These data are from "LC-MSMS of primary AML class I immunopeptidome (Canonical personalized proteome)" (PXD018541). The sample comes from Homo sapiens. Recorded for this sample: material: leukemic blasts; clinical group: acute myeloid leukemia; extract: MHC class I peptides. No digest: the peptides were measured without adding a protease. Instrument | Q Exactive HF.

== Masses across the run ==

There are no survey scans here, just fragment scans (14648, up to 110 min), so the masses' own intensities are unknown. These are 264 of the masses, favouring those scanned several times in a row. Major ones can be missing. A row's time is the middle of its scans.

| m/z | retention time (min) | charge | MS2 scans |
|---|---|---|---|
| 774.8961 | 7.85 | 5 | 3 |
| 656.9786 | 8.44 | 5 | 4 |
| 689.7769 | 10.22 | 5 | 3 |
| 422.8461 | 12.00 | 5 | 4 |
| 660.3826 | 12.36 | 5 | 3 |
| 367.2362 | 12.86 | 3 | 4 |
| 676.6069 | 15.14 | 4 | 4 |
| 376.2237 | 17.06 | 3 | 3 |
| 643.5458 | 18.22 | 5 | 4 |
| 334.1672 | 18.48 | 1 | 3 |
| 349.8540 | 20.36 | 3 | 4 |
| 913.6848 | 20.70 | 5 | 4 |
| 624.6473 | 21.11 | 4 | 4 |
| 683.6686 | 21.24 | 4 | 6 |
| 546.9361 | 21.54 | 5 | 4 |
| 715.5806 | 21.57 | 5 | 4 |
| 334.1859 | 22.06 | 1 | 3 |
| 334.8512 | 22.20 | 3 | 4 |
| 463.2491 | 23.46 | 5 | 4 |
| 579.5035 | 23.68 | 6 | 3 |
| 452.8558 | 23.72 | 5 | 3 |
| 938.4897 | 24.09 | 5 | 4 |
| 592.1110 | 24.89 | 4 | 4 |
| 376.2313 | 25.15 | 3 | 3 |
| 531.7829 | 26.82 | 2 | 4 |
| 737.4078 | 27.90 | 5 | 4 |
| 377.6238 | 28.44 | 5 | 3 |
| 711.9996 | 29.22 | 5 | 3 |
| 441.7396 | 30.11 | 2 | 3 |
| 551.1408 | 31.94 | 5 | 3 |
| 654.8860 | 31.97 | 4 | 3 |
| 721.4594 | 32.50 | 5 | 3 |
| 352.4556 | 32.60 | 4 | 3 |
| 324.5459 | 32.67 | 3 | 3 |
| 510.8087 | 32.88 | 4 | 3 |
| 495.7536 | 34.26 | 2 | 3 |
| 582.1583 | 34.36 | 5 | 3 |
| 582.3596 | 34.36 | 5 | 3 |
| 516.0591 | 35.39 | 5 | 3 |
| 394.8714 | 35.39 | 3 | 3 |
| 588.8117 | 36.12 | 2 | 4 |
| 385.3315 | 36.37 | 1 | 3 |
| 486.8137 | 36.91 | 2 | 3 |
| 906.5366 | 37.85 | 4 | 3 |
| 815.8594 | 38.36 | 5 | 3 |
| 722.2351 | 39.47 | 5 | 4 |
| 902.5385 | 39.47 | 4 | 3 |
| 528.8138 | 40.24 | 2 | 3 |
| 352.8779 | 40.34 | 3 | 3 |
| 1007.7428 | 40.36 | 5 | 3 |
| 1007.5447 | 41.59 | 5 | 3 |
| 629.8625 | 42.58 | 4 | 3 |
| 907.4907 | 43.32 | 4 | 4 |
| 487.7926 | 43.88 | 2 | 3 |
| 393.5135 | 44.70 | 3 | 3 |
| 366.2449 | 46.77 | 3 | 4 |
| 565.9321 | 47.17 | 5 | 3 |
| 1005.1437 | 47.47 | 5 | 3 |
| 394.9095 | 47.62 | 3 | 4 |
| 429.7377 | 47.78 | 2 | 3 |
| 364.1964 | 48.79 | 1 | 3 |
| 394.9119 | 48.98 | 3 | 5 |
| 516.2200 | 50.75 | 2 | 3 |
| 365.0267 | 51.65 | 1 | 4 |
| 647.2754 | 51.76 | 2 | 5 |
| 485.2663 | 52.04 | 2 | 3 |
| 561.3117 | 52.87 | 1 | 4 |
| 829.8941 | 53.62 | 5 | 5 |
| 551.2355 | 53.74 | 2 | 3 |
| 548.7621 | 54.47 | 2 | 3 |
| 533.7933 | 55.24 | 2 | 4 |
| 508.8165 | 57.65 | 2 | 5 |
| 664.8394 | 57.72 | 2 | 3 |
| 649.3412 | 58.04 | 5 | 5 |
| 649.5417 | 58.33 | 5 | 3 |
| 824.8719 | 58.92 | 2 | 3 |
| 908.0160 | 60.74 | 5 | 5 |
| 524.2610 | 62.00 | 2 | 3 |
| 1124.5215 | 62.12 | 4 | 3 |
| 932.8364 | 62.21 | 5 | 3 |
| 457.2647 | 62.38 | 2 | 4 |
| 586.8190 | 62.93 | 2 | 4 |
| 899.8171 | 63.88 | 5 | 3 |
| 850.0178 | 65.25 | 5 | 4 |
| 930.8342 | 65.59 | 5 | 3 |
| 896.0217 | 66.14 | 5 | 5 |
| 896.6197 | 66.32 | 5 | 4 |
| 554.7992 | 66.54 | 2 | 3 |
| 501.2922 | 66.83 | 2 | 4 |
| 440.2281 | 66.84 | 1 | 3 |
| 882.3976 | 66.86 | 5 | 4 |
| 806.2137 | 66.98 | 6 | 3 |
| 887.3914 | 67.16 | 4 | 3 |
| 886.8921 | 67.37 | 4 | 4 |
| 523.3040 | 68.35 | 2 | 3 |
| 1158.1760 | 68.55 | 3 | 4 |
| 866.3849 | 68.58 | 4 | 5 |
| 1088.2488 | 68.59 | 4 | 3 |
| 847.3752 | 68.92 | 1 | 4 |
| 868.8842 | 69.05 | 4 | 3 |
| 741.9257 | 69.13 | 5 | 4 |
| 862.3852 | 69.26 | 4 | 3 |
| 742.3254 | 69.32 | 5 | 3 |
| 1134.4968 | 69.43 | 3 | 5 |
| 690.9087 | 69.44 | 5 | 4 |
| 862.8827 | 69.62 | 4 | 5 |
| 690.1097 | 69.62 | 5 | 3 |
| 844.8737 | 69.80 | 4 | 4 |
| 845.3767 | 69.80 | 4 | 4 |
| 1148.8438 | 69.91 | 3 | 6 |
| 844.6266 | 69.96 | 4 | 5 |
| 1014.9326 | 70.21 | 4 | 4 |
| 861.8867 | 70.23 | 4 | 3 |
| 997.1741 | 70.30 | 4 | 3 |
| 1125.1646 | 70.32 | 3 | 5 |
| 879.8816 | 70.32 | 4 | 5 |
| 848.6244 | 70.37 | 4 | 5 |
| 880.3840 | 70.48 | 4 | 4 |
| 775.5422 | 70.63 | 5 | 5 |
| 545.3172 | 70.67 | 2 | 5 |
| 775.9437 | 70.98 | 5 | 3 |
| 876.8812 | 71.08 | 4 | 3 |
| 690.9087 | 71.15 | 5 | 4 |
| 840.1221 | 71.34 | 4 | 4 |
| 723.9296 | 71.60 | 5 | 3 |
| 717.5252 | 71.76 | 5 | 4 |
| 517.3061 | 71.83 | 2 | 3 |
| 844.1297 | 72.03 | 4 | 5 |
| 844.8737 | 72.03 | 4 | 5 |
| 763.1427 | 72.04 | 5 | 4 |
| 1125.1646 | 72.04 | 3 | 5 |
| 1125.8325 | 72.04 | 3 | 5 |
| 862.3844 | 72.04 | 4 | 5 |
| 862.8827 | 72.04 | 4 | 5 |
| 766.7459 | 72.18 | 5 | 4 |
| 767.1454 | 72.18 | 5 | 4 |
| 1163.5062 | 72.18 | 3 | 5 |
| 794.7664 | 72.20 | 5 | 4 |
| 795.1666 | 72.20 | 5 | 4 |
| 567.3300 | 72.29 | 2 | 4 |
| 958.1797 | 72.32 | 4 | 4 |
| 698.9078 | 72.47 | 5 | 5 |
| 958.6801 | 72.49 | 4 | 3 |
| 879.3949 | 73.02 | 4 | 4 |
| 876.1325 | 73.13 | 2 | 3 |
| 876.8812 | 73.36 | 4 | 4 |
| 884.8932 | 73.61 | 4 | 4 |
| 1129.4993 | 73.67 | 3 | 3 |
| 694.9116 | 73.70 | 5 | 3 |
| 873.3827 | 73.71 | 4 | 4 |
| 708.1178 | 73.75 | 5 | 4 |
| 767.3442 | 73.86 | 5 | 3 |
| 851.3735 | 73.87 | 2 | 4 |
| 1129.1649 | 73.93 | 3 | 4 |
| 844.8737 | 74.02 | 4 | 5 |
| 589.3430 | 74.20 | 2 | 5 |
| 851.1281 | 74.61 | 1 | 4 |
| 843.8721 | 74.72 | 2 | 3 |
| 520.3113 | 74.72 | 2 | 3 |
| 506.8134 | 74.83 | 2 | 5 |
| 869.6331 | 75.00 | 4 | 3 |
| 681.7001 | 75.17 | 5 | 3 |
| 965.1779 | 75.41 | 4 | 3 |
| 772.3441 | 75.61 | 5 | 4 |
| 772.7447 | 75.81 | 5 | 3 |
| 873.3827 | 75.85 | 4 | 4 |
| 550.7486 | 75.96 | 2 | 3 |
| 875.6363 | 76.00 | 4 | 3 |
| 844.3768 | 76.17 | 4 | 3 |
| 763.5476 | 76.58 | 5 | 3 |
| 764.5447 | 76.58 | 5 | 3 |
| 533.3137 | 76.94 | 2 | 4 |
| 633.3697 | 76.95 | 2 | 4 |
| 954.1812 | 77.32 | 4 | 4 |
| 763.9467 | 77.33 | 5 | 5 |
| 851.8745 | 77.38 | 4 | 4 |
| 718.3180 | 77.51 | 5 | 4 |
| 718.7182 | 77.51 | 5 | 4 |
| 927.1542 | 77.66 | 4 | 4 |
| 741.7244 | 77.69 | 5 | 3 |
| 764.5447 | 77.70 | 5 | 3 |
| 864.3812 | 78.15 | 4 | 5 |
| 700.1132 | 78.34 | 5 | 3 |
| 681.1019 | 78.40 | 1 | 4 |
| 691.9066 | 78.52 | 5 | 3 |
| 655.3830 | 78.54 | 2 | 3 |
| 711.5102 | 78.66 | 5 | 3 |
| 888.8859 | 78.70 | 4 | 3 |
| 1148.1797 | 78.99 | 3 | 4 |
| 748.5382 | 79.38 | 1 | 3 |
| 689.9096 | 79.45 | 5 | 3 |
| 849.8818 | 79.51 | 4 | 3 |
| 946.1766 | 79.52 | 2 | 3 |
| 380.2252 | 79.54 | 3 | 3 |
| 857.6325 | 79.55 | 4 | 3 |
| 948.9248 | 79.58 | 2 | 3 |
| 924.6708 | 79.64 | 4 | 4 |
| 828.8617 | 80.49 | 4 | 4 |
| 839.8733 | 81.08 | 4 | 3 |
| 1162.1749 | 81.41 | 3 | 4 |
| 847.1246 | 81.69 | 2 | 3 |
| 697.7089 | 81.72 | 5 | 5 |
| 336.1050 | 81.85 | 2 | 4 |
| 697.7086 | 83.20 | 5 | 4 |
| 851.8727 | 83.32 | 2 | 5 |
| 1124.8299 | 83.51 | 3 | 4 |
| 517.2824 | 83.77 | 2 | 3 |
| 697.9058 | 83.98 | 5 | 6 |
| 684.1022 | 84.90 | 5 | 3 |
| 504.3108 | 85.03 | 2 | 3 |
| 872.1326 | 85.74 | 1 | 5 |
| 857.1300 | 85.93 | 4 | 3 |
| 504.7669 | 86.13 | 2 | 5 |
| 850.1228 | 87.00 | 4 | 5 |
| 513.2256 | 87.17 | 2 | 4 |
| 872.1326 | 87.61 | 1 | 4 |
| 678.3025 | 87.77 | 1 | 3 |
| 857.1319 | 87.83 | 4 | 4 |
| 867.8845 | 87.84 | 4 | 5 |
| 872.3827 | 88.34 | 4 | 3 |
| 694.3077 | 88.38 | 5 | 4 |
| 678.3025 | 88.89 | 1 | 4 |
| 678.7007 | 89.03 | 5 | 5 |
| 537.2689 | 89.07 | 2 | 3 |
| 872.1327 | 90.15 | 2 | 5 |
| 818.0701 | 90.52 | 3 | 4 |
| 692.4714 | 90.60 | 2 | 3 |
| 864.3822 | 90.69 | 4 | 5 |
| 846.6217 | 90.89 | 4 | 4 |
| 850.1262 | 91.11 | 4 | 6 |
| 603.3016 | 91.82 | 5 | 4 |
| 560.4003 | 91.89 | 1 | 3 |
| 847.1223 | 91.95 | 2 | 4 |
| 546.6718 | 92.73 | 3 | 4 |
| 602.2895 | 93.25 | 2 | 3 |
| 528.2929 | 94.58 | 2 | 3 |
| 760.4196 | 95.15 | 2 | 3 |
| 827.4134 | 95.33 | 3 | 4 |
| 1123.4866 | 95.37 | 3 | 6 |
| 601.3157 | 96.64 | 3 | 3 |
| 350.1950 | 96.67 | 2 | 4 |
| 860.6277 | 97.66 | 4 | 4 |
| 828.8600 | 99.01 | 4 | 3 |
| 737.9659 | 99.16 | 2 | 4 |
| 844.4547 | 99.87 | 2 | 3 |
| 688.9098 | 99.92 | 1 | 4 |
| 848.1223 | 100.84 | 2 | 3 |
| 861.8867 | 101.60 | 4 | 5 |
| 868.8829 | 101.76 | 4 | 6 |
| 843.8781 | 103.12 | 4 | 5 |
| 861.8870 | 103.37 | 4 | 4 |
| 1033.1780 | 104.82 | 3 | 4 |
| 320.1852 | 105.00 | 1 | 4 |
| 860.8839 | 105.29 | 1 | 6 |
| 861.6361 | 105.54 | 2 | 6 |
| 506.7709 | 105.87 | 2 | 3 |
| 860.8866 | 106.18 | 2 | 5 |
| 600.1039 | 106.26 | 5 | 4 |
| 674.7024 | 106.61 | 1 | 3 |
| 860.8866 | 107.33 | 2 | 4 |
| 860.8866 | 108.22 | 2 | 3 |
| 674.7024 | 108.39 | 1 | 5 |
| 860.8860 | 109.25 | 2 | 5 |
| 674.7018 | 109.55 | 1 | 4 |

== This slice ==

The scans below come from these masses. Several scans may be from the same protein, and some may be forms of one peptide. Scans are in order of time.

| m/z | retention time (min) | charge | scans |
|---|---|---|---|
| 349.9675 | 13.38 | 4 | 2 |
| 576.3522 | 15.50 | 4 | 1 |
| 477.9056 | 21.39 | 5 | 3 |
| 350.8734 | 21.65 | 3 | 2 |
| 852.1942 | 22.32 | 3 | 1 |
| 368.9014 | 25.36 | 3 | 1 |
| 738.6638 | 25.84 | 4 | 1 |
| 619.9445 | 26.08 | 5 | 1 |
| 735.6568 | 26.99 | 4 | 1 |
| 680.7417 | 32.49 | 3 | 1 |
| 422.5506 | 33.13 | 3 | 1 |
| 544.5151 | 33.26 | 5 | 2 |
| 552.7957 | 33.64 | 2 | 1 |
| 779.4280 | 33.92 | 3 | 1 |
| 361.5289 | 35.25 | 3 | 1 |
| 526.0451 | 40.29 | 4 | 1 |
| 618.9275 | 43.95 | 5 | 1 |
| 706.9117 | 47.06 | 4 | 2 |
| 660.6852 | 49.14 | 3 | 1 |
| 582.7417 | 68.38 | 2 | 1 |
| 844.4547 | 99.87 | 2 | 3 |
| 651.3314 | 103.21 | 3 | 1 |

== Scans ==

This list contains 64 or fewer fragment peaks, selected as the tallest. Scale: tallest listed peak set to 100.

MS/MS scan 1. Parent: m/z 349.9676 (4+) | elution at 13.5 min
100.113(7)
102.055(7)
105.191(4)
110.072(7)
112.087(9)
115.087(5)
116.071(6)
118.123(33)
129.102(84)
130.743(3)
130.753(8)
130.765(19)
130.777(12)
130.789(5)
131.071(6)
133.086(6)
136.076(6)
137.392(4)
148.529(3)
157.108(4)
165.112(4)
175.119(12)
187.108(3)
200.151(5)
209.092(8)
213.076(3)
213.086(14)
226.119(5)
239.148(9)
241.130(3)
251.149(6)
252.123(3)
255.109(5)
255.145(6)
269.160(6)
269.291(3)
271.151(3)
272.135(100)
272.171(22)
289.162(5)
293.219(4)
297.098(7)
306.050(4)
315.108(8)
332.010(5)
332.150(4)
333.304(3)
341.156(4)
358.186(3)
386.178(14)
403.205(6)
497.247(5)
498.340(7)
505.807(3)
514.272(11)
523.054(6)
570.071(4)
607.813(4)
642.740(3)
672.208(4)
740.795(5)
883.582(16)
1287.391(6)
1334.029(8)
Peaks accounted for: 112.087: immonium R-NH3 | 157.108: y1-H2O | 175.119: y1 | 255.109: b2-NH3 | 255.145: y2-NH3 | 272.135: b2 | 272.171: y2 | 358.186: a3 | 386.178: b3 | 497.247: b4-NH3 | 498.340: y4 | 514.272: b4 | 883.582: y7
Interpretation: RDNKKTRIIPR
Assignment confidence: 99%
From: Histone H2A type 1-D (H2AC7, P20671) (or a close relative)

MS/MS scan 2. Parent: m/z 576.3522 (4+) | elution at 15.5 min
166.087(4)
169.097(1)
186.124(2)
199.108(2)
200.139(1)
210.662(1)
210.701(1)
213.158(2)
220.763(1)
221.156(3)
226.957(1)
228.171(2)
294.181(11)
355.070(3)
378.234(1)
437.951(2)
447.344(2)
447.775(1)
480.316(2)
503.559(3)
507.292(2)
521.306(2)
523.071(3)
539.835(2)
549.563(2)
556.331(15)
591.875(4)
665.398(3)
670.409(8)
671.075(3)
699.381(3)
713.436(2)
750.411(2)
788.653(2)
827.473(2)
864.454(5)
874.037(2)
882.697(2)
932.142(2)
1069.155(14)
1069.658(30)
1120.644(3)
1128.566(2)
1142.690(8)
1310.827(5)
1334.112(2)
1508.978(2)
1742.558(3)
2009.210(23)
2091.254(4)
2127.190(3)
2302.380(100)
Peaks accounted for: 166.087: y1 | 200.139: int AK | 221.156: b3^2+ | 228.171: int VK | 294.181: y2 | 378.234: b6^2+ | 480.316: b12^3+ | 507.292: y4 | 556.331: b4 | 591.875: b10^2+ | 670.409: b17^3+ | 750.411: y6 | 864.454: y7 | 874.037: y15^2+ | 1069.155: b18^2+ | 1069.658: b9 | 1120.644: y9 | 1310.827: b11 | 2009.210: b17 | 2302.380: prec
Interpretation: RRKDAKSVKIKKNKDNVKF
Assignment confidence: 99%
From: Large ribosomal subunit protein eL38 (RPL38, P63173)

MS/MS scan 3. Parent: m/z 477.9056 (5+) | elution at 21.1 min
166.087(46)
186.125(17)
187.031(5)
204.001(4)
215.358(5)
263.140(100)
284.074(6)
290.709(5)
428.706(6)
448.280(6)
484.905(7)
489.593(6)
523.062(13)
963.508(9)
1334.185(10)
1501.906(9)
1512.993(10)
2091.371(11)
Peaks accounted for: 186.125: b2 | 263.140: y2
Interpretation: GKGKVIKLLKEKFHFKKIIM
Assignment confidence: 60%
From: Phosphoserine phosphatase (PSPH, P78330), if the peptide is right

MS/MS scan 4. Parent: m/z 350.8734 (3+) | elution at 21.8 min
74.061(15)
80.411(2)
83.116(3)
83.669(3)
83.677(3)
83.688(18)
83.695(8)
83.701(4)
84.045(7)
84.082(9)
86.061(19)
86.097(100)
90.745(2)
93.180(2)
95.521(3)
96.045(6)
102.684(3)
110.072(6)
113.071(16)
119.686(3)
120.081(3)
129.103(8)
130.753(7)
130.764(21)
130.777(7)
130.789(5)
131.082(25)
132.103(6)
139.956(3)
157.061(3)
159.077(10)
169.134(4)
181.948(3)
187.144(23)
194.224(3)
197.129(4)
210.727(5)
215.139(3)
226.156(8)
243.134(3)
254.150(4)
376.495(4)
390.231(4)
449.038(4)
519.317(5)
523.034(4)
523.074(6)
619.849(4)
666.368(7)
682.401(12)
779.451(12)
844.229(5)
Peaks accounted for: 74.061: immonium T | 84.045: immonium E-H2O | 84.082: immonium K-NH3 | 86.097: immonium L/I | 110.072: immonium H | 131.082: a2 | 132.103: y1 | 159.077: b2 | 243.134: y2-H2O | 254.150: b3-H2O | 390.231: y6^2+ | 519.317: int PKRH | 682.401: y5 | 779.451: y6
Interpretation: GTIPKRHEL
Assignment confidence: 80%

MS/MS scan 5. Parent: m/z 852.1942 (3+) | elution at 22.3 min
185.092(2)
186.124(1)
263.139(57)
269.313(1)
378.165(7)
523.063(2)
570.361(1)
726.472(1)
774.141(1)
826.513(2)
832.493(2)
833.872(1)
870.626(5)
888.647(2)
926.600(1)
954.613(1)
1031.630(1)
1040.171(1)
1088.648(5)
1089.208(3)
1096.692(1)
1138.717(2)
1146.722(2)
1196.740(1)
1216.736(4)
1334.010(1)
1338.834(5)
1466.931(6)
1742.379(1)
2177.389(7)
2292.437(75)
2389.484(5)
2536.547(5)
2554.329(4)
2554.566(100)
Peaks accounted for: 186.124: int GK | 263.139: y2 | 378.165: y3 | 832.493: y7 | 1031.630: y9 | 1088.648: y10 | 1089.208: b21^2+ | 1096.692: b10 | 1146.722: b22^2+ | 1216.736: y11 | 1338.834: b13 | 1466.931: b14 | 2292.437: b22 | 2389.484: b23 | 2554.566: prec
Interpretation: AVGKNKRLTKGGKKGAKKKVVDPF
Assignment confidence: 90%
From: Small ribosomal subunit protein eS1 (RPS3A, P61247)

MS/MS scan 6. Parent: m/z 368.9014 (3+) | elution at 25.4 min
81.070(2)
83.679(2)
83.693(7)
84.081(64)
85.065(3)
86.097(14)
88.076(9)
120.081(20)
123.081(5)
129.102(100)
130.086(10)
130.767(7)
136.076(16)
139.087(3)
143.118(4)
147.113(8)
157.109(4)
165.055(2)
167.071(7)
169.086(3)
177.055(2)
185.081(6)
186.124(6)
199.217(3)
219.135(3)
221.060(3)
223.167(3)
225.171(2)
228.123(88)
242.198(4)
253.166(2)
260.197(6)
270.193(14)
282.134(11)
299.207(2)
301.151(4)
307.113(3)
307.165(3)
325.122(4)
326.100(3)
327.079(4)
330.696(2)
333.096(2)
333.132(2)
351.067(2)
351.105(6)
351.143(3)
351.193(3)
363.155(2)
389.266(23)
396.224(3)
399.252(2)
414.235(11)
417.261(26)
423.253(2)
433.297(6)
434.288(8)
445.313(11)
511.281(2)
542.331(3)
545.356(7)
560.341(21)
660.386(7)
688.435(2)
Peaks accounted for: 84.081: immonium K-NH3 | 86.097: immonium L/I | 120.081: immonium F | 129.102: y1-H2O | 130.086: y1-NH3 | 147.113: y1 | 242.198: a2 | 253.166: b2-NH3 | 260.197: y2 | 270.193: b2 | 299.207: int GKL | 301.151: int KDG | 330.696: b5^2+ | 389.266: a3 | 399.252: b3-H2O | 414.235: int DGKL | 417.261: b3 | 423.253: b7^2+ | 445.313: y4 | 542.331: y5-H2O | 545.356: b4 | 560.341: y5 | 660.386: b5 | 688.435: y6
Interpretation: RLFKDGKLK
Assignment confidence: 99%
From: Prostaglandin G/H synthase 1 (PTGS1, P23219)

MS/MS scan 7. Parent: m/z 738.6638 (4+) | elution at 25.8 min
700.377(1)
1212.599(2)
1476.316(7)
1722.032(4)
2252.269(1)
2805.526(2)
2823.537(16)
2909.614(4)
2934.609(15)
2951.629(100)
Peaks accounted for: 700.377: y5 | 1212.599: y10-H2O | 1476.316: prec^2+ | 1722.032: b12 | 2252.269: b17 | 2805.526: b21 | 2951.629: prec
Interpretation: FKRYQVKFRRRREGKTDYYARK
Assignment confidence: 60%
From: Large ribosomal subunit protein uL18 (RPL5, P46777), if the peptide is right

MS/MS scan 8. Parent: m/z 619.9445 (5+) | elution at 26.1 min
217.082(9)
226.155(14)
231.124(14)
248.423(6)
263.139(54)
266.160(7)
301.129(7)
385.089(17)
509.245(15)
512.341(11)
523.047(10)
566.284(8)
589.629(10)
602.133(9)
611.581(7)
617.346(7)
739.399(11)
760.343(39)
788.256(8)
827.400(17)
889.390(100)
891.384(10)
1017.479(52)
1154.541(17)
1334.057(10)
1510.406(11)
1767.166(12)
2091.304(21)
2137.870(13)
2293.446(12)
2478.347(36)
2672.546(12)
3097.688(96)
Peaks accounted for: 509.245: y7^2+ | 512.341: b4 | 566.284: int KHYH | 760.343: y5 | 827.400: y12^2+ | 889.390: y6 | 1017.479: y7 | 1154.541: y8
Interpretation: RKARRKLIYEKAKHYHKEYRQMY
Assignment confidence: 90%
From: Large ribosomal subunit protein uL30 (RPL7, P18124)

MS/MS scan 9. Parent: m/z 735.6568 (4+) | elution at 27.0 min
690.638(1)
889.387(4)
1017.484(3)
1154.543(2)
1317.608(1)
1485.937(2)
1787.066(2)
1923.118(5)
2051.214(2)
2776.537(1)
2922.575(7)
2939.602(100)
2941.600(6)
Relative to scan 8, the neutral mass is about 156.09 Da lighter. Recurring here: that scan's y6, y7 and y8.
Peaks accounted for: 889.387: y6 | 1017.484: y7 | 1154.543: y8 | 1317.608: y9 | 1485.937: b12 | 1923.118: b15 | 2051.214: b16 | 2939.602: prec
Interpretation: KARRKLIYEKAKHYHKEYRQMY
Assignment confidence: 60%
From: Large ribosomal subunit protein uL30 (RPL7, P18124), if the peptide is right

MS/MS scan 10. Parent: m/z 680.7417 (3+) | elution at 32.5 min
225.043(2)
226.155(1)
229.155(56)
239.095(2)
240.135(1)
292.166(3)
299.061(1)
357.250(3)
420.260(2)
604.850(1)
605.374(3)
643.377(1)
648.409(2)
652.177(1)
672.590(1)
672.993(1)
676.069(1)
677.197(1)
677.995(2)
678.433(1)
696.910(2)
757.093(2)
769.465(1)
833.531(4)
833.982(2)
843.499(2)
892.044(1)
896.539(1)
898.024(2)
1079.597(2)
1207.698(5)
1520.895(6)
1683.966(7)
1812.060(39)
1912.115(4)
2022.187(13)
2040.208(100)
Peaks accounted for: 226.155: int KP | 229.155: y2 | 240.135: b2-H2O | 292.166: int YK | 357.250: y3 | 420.260: int KKY | 648.409: y5 | 696.910: b11^2+ | 769.465: b6 | 833.531: y7 | 833.982: b13-NH3^2+ | 892.044: y14^2+ | 898.024: b14-NH3^2+ | 1079.597: b8 | 1207.698: b9 | 1520.895: b12 | 1683.966: b13 | 1812.060: b14 | 1912.115: y15 | 2040.208: prec
Interpretation: KENLRKFYKGKKYKPL
Assignment confidence: 99%
From: Large ribosomal subunit protein uL29 (RPL35, P42766)

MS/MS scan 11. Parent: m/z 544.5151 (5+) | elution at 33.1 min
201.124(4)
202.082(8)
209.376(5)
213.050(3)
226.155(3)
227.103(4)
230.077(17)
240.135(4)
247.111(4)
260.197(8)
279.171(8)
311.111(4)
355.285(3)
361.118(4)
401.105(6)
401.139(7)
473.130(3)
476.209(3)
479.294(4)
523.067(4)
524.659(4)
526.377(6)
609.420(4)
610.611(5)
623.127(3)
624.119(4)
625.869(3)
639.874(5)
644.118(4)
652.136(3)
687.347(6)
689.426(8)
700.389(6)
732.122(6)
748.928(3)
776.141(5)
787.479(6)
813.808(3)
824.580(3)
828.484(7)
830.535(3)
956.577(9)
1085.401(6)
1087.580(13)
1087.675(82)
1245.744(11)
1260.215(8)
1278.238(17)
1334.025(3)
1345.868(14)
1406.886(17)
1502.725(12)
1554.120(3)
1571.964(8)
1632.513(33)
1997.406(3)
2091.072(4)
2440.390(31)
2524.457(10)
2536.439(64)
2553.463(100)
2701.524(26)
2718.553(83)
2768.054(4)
Peaks accounted for: 202.082: a2 | 213.050: b2-NH3 | 230.077: b2 | 279.171: y2 | 361.118: b3 | 524.659: y13^3+ | 687.347: b12^2+ | 1345.868: y11 | 1502.725: b13 | 1571.964: y13 | 2440.390: b21 | 2536.439: b22-NH3 | 2553.463: b22 | 2718.553: prec
Interpretation: NDMKVRKSSTPEEVKKRKKAVLF
Assignment confidence: 90%
From: Cofilin-1 (CFL1, P23528)

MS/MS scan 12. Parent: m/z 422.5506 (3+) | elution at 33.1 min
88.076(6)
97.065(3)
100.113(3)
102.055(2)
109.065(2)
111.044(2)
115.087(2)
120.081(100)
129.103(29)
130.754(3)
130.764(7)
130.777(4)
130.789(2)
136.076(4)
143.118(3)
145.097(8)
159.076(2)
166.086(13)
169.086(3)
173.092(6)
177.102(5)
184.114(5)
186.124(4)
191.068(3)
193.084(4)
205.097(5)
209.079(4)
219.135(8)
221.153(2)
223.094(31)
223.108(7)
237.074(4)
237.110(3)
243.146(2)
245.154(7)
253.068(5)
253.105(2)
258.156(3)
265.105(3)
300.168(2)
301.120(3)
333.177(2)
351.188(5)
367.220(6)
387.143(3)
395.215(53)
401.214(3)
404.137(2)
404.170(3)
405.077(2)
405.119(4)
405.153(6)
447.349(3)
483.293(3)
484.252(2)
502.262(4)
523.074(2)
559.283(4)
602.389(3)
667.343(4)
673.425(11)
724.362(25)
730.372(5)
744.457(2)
Peaks accounted for: 120.081: immonium F | 159.076: int TG | 166.086: y1 | 186.124: int GK | 205.097: y2-H2O | 223.108: y2 | 243.146: int GGK | 258.156: b2 | 300.168: int GGGK | 367.220: a3 | 395.215: b3 | 667.343: y7 | 724.362: y8
Interpretation: RTHFGGGKTTGF
Assignment confidence: 99%
From: Small ribosomal subunit protein eS24 (RPS24, P62847)

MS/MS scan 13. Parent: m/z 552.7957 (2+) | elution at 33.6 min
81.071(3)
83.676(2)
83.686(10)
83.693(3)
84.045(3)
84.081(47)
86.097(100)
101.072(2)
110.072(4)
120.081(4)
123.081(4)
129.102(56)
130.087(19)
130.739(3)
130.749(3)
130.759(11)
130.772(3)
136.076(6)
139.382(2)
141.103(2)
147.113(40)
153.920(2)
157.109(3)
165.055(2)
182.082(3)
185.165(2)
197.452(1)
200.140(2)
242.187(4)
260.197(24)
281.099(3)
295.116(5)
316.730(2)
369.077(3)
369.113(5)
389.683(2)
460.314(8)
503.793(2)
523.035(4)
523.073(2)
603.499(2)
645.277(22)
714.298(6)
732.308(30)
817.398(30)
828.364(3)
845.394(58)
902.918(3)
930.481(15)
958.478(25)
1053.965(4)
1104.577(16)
Peaks accounted for: 84.045: immonium Q-NH3 | 84.081: immonium K-NH3 | 86.097: immonium L/I | 101.072: immonium Q | 129.102: y1-H2O | 130.087: y1-NH3 | 147.113: y1 | 242.187: y2-H2O | 260.197: y2 | 460.314: y4 | 645.277: b5 | 714.298: b6-H2O | 732.308: b6 | 817.398: a7 | 828.364: b7-NH3 | 845.394: b7 | 930.481: y8-H2O | 958.478: b8 | 1104.577: prec
Interpretation: RMQNDSILK
Assignment confidence: 90%
From: Torsin-1A-interacting protein 1 (TOR1AIP1, Q5JTV8)

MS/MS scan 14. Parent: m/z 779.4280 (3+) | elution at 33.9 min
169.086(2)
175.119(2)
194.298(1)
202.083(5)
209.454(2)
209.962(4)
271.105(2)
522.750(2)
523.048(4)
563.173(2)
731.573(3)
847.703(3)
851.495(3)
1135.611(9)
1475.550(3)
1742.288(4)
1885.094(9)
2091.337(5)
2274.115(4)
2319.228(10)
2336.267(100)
Peaks accounted for: 175.119: y1 | 202.083: b2 | 271.105: b3-H2O | 1135.611: b10 | 1885.094: y16 | 2336.267: prec
Interpretation: SNSYAIKKKDELERVAKSNR
Assignment confidence: 60%
From: Small ribosomal subunit protein uS7 (RPS5, P46782), if the peptide is right

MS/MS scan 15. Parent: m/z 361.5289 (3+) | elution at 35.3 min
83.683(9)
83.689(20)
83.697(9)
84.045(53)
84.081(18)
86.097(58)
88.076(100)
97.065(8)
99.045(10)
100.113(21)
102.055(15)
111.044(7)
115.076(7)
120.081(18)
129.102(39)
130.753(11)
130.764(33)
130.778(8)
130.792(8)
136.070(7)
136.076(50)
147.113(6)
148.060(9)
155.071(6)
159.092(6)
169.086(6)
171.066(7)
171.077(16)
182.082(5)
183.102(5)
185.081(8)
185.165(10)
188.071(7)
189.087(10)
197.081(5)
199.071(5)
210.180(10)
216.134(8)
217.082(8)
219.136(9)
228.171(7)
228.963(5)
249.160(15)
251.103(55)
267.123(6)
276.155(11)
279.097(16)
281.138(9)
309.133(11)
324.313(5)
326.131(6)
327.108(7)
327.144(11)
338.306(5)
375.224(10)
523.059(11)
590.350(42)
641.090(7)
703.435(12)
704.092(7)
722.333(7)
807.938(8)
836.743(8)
Peaks accounted for: 84.045: immonium E-H2O | 84.081: immonium K-NH3 | 86.097: immonium L/I | 102.055: immonium E | 136.076: immonium Y | 148.060: y1 | 189.087: a2 | 199.071: b2-H2O | 217.082: b2 | 276.155: y2 | 375.224: y3 | 590.350: y5 | 703.435: y6
Interpretation: TDYISKVKE
Assignment confidence: 99%
From: PRA1 family protein 3 (ARL6IP5, O75915)

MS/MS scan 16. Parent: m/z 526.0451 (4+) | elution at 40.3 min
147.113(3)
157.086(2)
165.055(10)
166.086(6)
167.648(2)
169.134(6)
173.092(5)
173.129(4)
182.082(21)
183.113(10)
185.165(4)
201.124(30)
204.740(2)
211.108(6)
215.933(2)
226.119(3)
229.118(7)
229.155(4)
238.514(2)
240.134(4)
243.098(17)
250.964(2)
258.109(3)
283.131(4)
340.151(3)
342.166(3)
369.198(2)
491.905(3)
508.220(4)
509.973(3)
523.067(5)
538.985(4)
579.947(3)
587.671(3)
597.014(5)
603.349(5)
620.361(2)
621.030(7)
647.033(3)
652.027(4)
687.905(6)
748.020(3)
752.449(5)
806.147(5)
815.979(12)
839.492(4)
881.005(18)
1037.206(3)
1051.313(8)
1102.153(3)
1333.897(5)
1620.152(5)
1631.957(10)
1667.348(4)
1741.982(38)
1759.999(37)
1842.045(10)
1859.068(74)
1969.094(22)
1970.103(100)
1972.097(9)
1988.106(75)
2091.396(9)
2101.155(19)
Peaks accounted for: 182.082: y1 | 201.124: int EV-CO | 211.108: int EV-H2O | 229.118: int EV | 243.098: b2 | 258.109: int EQ | 283.131: y2 | 342.166: b3 | 620.361: y14^3+ | 687.905: y10^2+ | 815.979: y12^2+ | 1741.982: y13-H2O | 1759.999: y13 | 1842.045: y14-NH3 | 1859.068: y14 | 1970.103: y15-H2O | 1988.106: y15 | 2101.155: prec
Interpretation: [+42.0106]-AEVEQKKKRTFRKFTY
Assignment confidence: 90%
From: Small ribosomal subunit protein uS19 (RPS15, P62841)

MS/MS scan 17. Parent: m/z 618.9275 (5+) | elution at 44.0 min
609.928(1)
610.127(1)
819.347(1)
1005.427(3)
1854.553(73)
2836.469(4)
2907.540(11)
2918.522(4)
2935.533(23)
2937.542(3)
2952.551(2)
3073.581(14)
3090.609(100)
Peaks accounted for: 2836.469: b21 | 2907.540: a22 | 2918.522: b22-NH3 | 2935.533: b22 | 3090.609: prec
Interpretation: RDYLHYIRKYNRFEKRHKNMSVH
Assignment confidence: 60%
From: Small ribosomal subunit protein uS17 (RPS11, P62280), if the peptide is right

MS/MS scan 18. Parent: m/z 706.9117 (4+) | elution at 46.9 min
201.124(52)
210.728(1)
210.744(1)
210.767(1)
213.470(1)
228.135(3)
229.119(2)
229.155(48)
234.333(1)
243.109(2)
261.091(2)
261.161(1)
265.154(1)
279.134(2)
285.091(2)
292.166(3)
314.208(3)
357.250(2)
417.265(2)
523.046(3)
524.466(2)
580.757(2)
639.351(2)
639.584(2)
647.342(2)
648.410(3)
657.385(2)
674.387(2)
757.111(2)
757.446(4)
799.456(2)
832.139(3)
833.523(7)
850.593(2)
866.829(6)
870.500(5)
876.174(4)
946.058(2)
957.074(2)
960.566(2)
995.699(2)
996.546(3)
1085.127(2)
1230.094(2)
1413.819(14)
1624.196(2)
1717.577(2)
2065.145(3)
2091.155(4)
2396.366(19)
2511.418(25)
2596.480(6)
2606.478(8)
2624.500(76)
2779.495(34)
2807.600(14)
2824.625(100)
Against scan 10, this peptide measures about 784.41 Da heavier. The peaks in common include that scan's y2, y3, y5 and y7. Moved by the same mass: scan 10's b14 to 2596.480 (b21 here).
Peaks accounted for: 201.124: b2 | 228.135: int IN | 229.155: y2 | 243.109: int NQ | 292.166: int YK | 314.208: b3 | 357.250: y3 | 417.265: y7^2+ | 639.351: b6-H2O | 648.410: y5 | 757.111: y18^3+ | 757.446: y18^3+ 13C | 833.523: y7 | 996.546: b16^2+ | 2511.418: y20 | 2596.480: b21 | 2606.478: y21-H2O | 2624.500: y21 | 2824.625: prec
Interpretation: TVINQTQKENLRKFYKGKKYKPL
Assignment confidence: 90%
From: Large ribosomal subunit protein uL29 (RPL35, P42766)

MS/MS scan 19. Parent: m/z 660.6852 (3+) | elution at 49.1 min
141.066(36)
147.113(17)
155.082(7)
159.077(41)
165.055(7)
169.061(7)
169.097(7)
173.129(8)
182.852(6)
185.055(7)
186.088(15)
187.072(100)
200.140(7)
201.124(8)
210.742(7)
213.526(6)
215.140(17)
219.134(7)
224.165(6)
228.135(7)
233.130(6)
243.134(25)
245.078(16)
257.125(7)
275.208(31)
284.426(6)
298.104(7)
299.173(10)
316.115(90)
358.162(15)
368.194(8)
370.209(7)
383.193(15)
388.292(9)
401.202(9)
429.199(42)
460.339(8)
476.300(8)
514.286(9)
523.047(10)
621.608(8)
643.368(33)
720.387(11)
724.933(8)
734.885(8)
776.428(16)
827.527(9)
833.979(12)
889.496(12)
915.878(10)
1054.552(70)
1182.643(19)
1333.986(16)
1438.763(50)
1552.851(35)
Peaks accounted for: 147.113: y1 | 159.077: a2 | 169.061: b2-H2O | 186.088: int NA | 187.072: b2 | 200.140: int AK | 215.140: int EL-CO | 228.135: int IN | 243.134: int EL | 245.078: int DE | 257.125: int NAA | 275.208: y2 | 298.104: b3-H2O | 299.173: int INA | 316.115: b3 | 358.162: int DEL | 370.209: int INAA | 388.292: y3 | 401.202: a4 | 429.199: b4 | 776.428: y15^2+ | 1054.552: y10 | 1182.643: y11 | 1438.763: y14
Interpretation: ADELINAAKGSSNSYAIKK
Assignment confidence: 99%
From: Small ribosomal subunit protein uS7 (RPS5, P46782)

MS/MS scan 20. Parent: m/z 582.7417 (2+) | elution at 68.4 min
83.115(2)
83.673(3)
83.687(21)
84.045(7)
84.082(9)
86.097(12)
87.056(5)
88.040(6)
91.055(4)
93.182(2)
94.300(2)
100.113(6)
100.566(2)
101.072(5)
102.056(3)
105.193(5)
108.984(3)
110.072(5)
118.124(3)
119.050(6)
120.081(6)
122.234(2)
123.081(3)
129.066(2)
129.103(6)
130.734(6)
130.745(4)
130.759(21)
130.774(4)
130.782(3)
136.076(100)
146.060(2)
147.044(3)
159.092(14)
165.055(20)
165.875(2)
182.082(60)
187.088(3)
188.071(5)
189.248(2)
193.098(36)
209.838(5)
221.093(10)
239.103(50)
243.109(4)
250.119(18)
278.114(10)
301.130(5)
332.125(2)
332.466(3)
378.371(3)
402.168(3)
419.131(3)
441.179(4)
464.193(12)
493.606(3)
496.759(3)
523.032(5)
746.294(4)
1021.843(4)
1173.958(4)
Peaks accounted for: 84.045: immonium Q-NH3 | 87.056: a1 | 101.072: immonium Q | 136.076: immonium Y | 159.092: immonium W | 182.082: y1 | 221.093: y2-H2O | 239.103: y2 | 243.109: int NQ | 250.119: a2 | 278.114: b2 | 301.130: int WN | 402.168: y3 | 441.179: y4-H2O | 464.193: b3 | 746.294: b6-NH3
Interpretation: NYWNQGYGY
Assignment confidence: 98%
From: Heterogeneous nuclear ribonucleoprotein A/B (HNRNPAB, Q99729)

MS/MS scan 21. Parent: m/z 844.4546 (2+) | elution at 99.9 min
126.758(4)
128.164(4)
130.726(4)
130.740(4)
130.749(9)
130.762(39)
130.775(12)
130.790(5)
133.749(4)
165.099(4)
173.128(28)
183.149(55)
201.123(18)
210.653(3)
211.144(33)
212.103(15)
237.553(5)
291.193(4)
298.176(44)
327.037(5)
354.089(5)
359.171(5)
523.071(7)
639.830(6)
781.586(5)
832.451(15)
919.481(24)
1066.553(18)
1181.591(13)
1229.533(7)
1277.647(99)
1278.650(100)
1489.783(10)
Peaks accounted for: 173.128: a2 | 183.149: int LP-CO | 201.123: b2 | 211.144: int LP | 212.103: int PN | 298.176: b3 | 359.171: int PNF | 832.451: y7 | 919.481: y8 | 1066.553: y9 | 1277.647: y11 | 1278.650: y11 13C
Interpretation: SLPLPNFSSLNLRET
Assignment confidence: 90%
From: Vimentin (VIM, P08670)

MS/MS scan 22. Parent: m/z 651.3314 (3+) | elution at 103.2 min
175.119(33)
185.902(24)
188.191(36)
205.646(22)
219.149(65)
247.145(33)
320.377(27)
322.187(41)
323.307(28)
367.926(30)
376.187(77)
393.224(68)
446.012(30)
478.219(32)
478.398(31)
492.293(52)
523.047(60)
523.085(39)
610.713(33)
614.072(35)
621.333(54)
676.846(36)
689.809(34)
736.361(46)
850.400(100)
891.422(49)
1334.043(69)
Peaks accounted for: 175.119: y1 | 219.149: a2 | 247.145: b2 | 322.187: y2 | 376.187: b3 | 393.224: y3 | 492.293: y4 | 621.333: y5 | 736.361: y6 | 850.400: y7
Interpretation: VFEVSLADLQNDEVAFR
Assignment confidence: 99%
From: Small ribosomal subunit protein eS1 (RPS3A, P61247)

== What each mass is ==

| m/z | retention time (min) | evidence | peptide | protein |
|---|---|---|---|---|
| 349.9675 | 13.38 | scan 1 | RDNKKTRIIPR | H2AC7 (or a close relative) |
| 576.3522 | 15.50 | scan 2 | RRKDAKSVKIKKNKDNVKF | RPL38 |
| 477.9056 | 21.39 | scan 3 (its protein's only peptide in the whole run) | GKGKVIKLLKEKFHFKKIIM (uncertain) | PSPH, if the peptide is right (rests on one peptide) |
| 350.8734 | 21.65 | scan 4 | GTIPKRHEL (uncertain) | - |
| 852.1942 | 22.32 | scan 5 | AVGKNKRLTKGGKKGAKKKVVDPF | RPS3A |
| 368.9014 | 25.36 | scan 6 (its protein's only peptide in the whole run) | RLFKDGKLK | PTGS1 (rests on one peptide) |
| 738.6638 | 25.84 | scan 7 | FKRYQVKFRRRREGKTDYYARK (uncertain) | RPL5, if the peptide is right |
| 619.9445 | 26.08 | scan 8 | RKARRKLIYEKAKHYHKEYRQMY | RPL7 |
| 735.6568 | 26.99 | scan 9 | KARRKLIYEKAKHYHKEYRQMY (uncertain) | RPL7, if the peptide is right |
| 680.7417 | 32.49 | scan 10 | KENLRKFYKGKKYKPL | RPL35 |
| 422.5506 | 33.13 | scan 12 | RTHFGGGKTTGF | RPS24 |
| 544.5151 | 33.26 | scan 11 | NDMKVRKSSTPEEVKKRKKAVLF | CFL1 |
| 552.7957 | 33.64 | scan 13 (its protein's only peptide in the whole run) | RMQNDSILK | TOR1AIP1 (rests on one peptide) |
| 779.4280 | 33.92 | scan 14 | SNSYAIKKKDELERVAKSNR (uncertain) | RPS5, if the peptide is right |
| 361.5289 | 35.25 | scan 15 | TDYISKVKE | ARL6IP5 |
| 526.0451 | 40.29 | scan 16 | [+42.0106]-AEVEQKKKRTFRKFTY | RPS15 |
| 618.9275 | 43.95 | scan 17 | RDYLHYIRKYNRFEKRHKNMSVH (uncertain) | RPS11, if the peptide is right |
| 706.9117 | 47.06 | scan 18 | TVINQTQKENLRKFYKGKKYKPL | RPL35 |
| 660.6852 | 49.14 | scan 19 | ADELINAAKGSSNSYAIKK | RPS5 |
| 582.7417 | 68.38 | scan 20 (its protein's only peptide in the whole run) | NYWNQGYGY | HNRNPAB (rests on one peptide) |
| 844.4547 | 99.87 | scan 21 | SLPLPNFSSLNLRET | VIM |
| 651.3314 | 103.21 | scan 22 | VFEVSLADLQNDEVAFR | RPS3A |

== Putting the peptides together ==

- Scans 5 and 22: 2 peptides of Small ribosomal subunit protein eS1 (RPS3A, P61247). These scans cover residues 2-25 and 66-82 of its 264 residues.
- Scans 10 and 18: 2 peptides of Large ribosomal subunit protein uL29 (RPL35, P42766). These scans cover residues 59-81 of its 123 residues.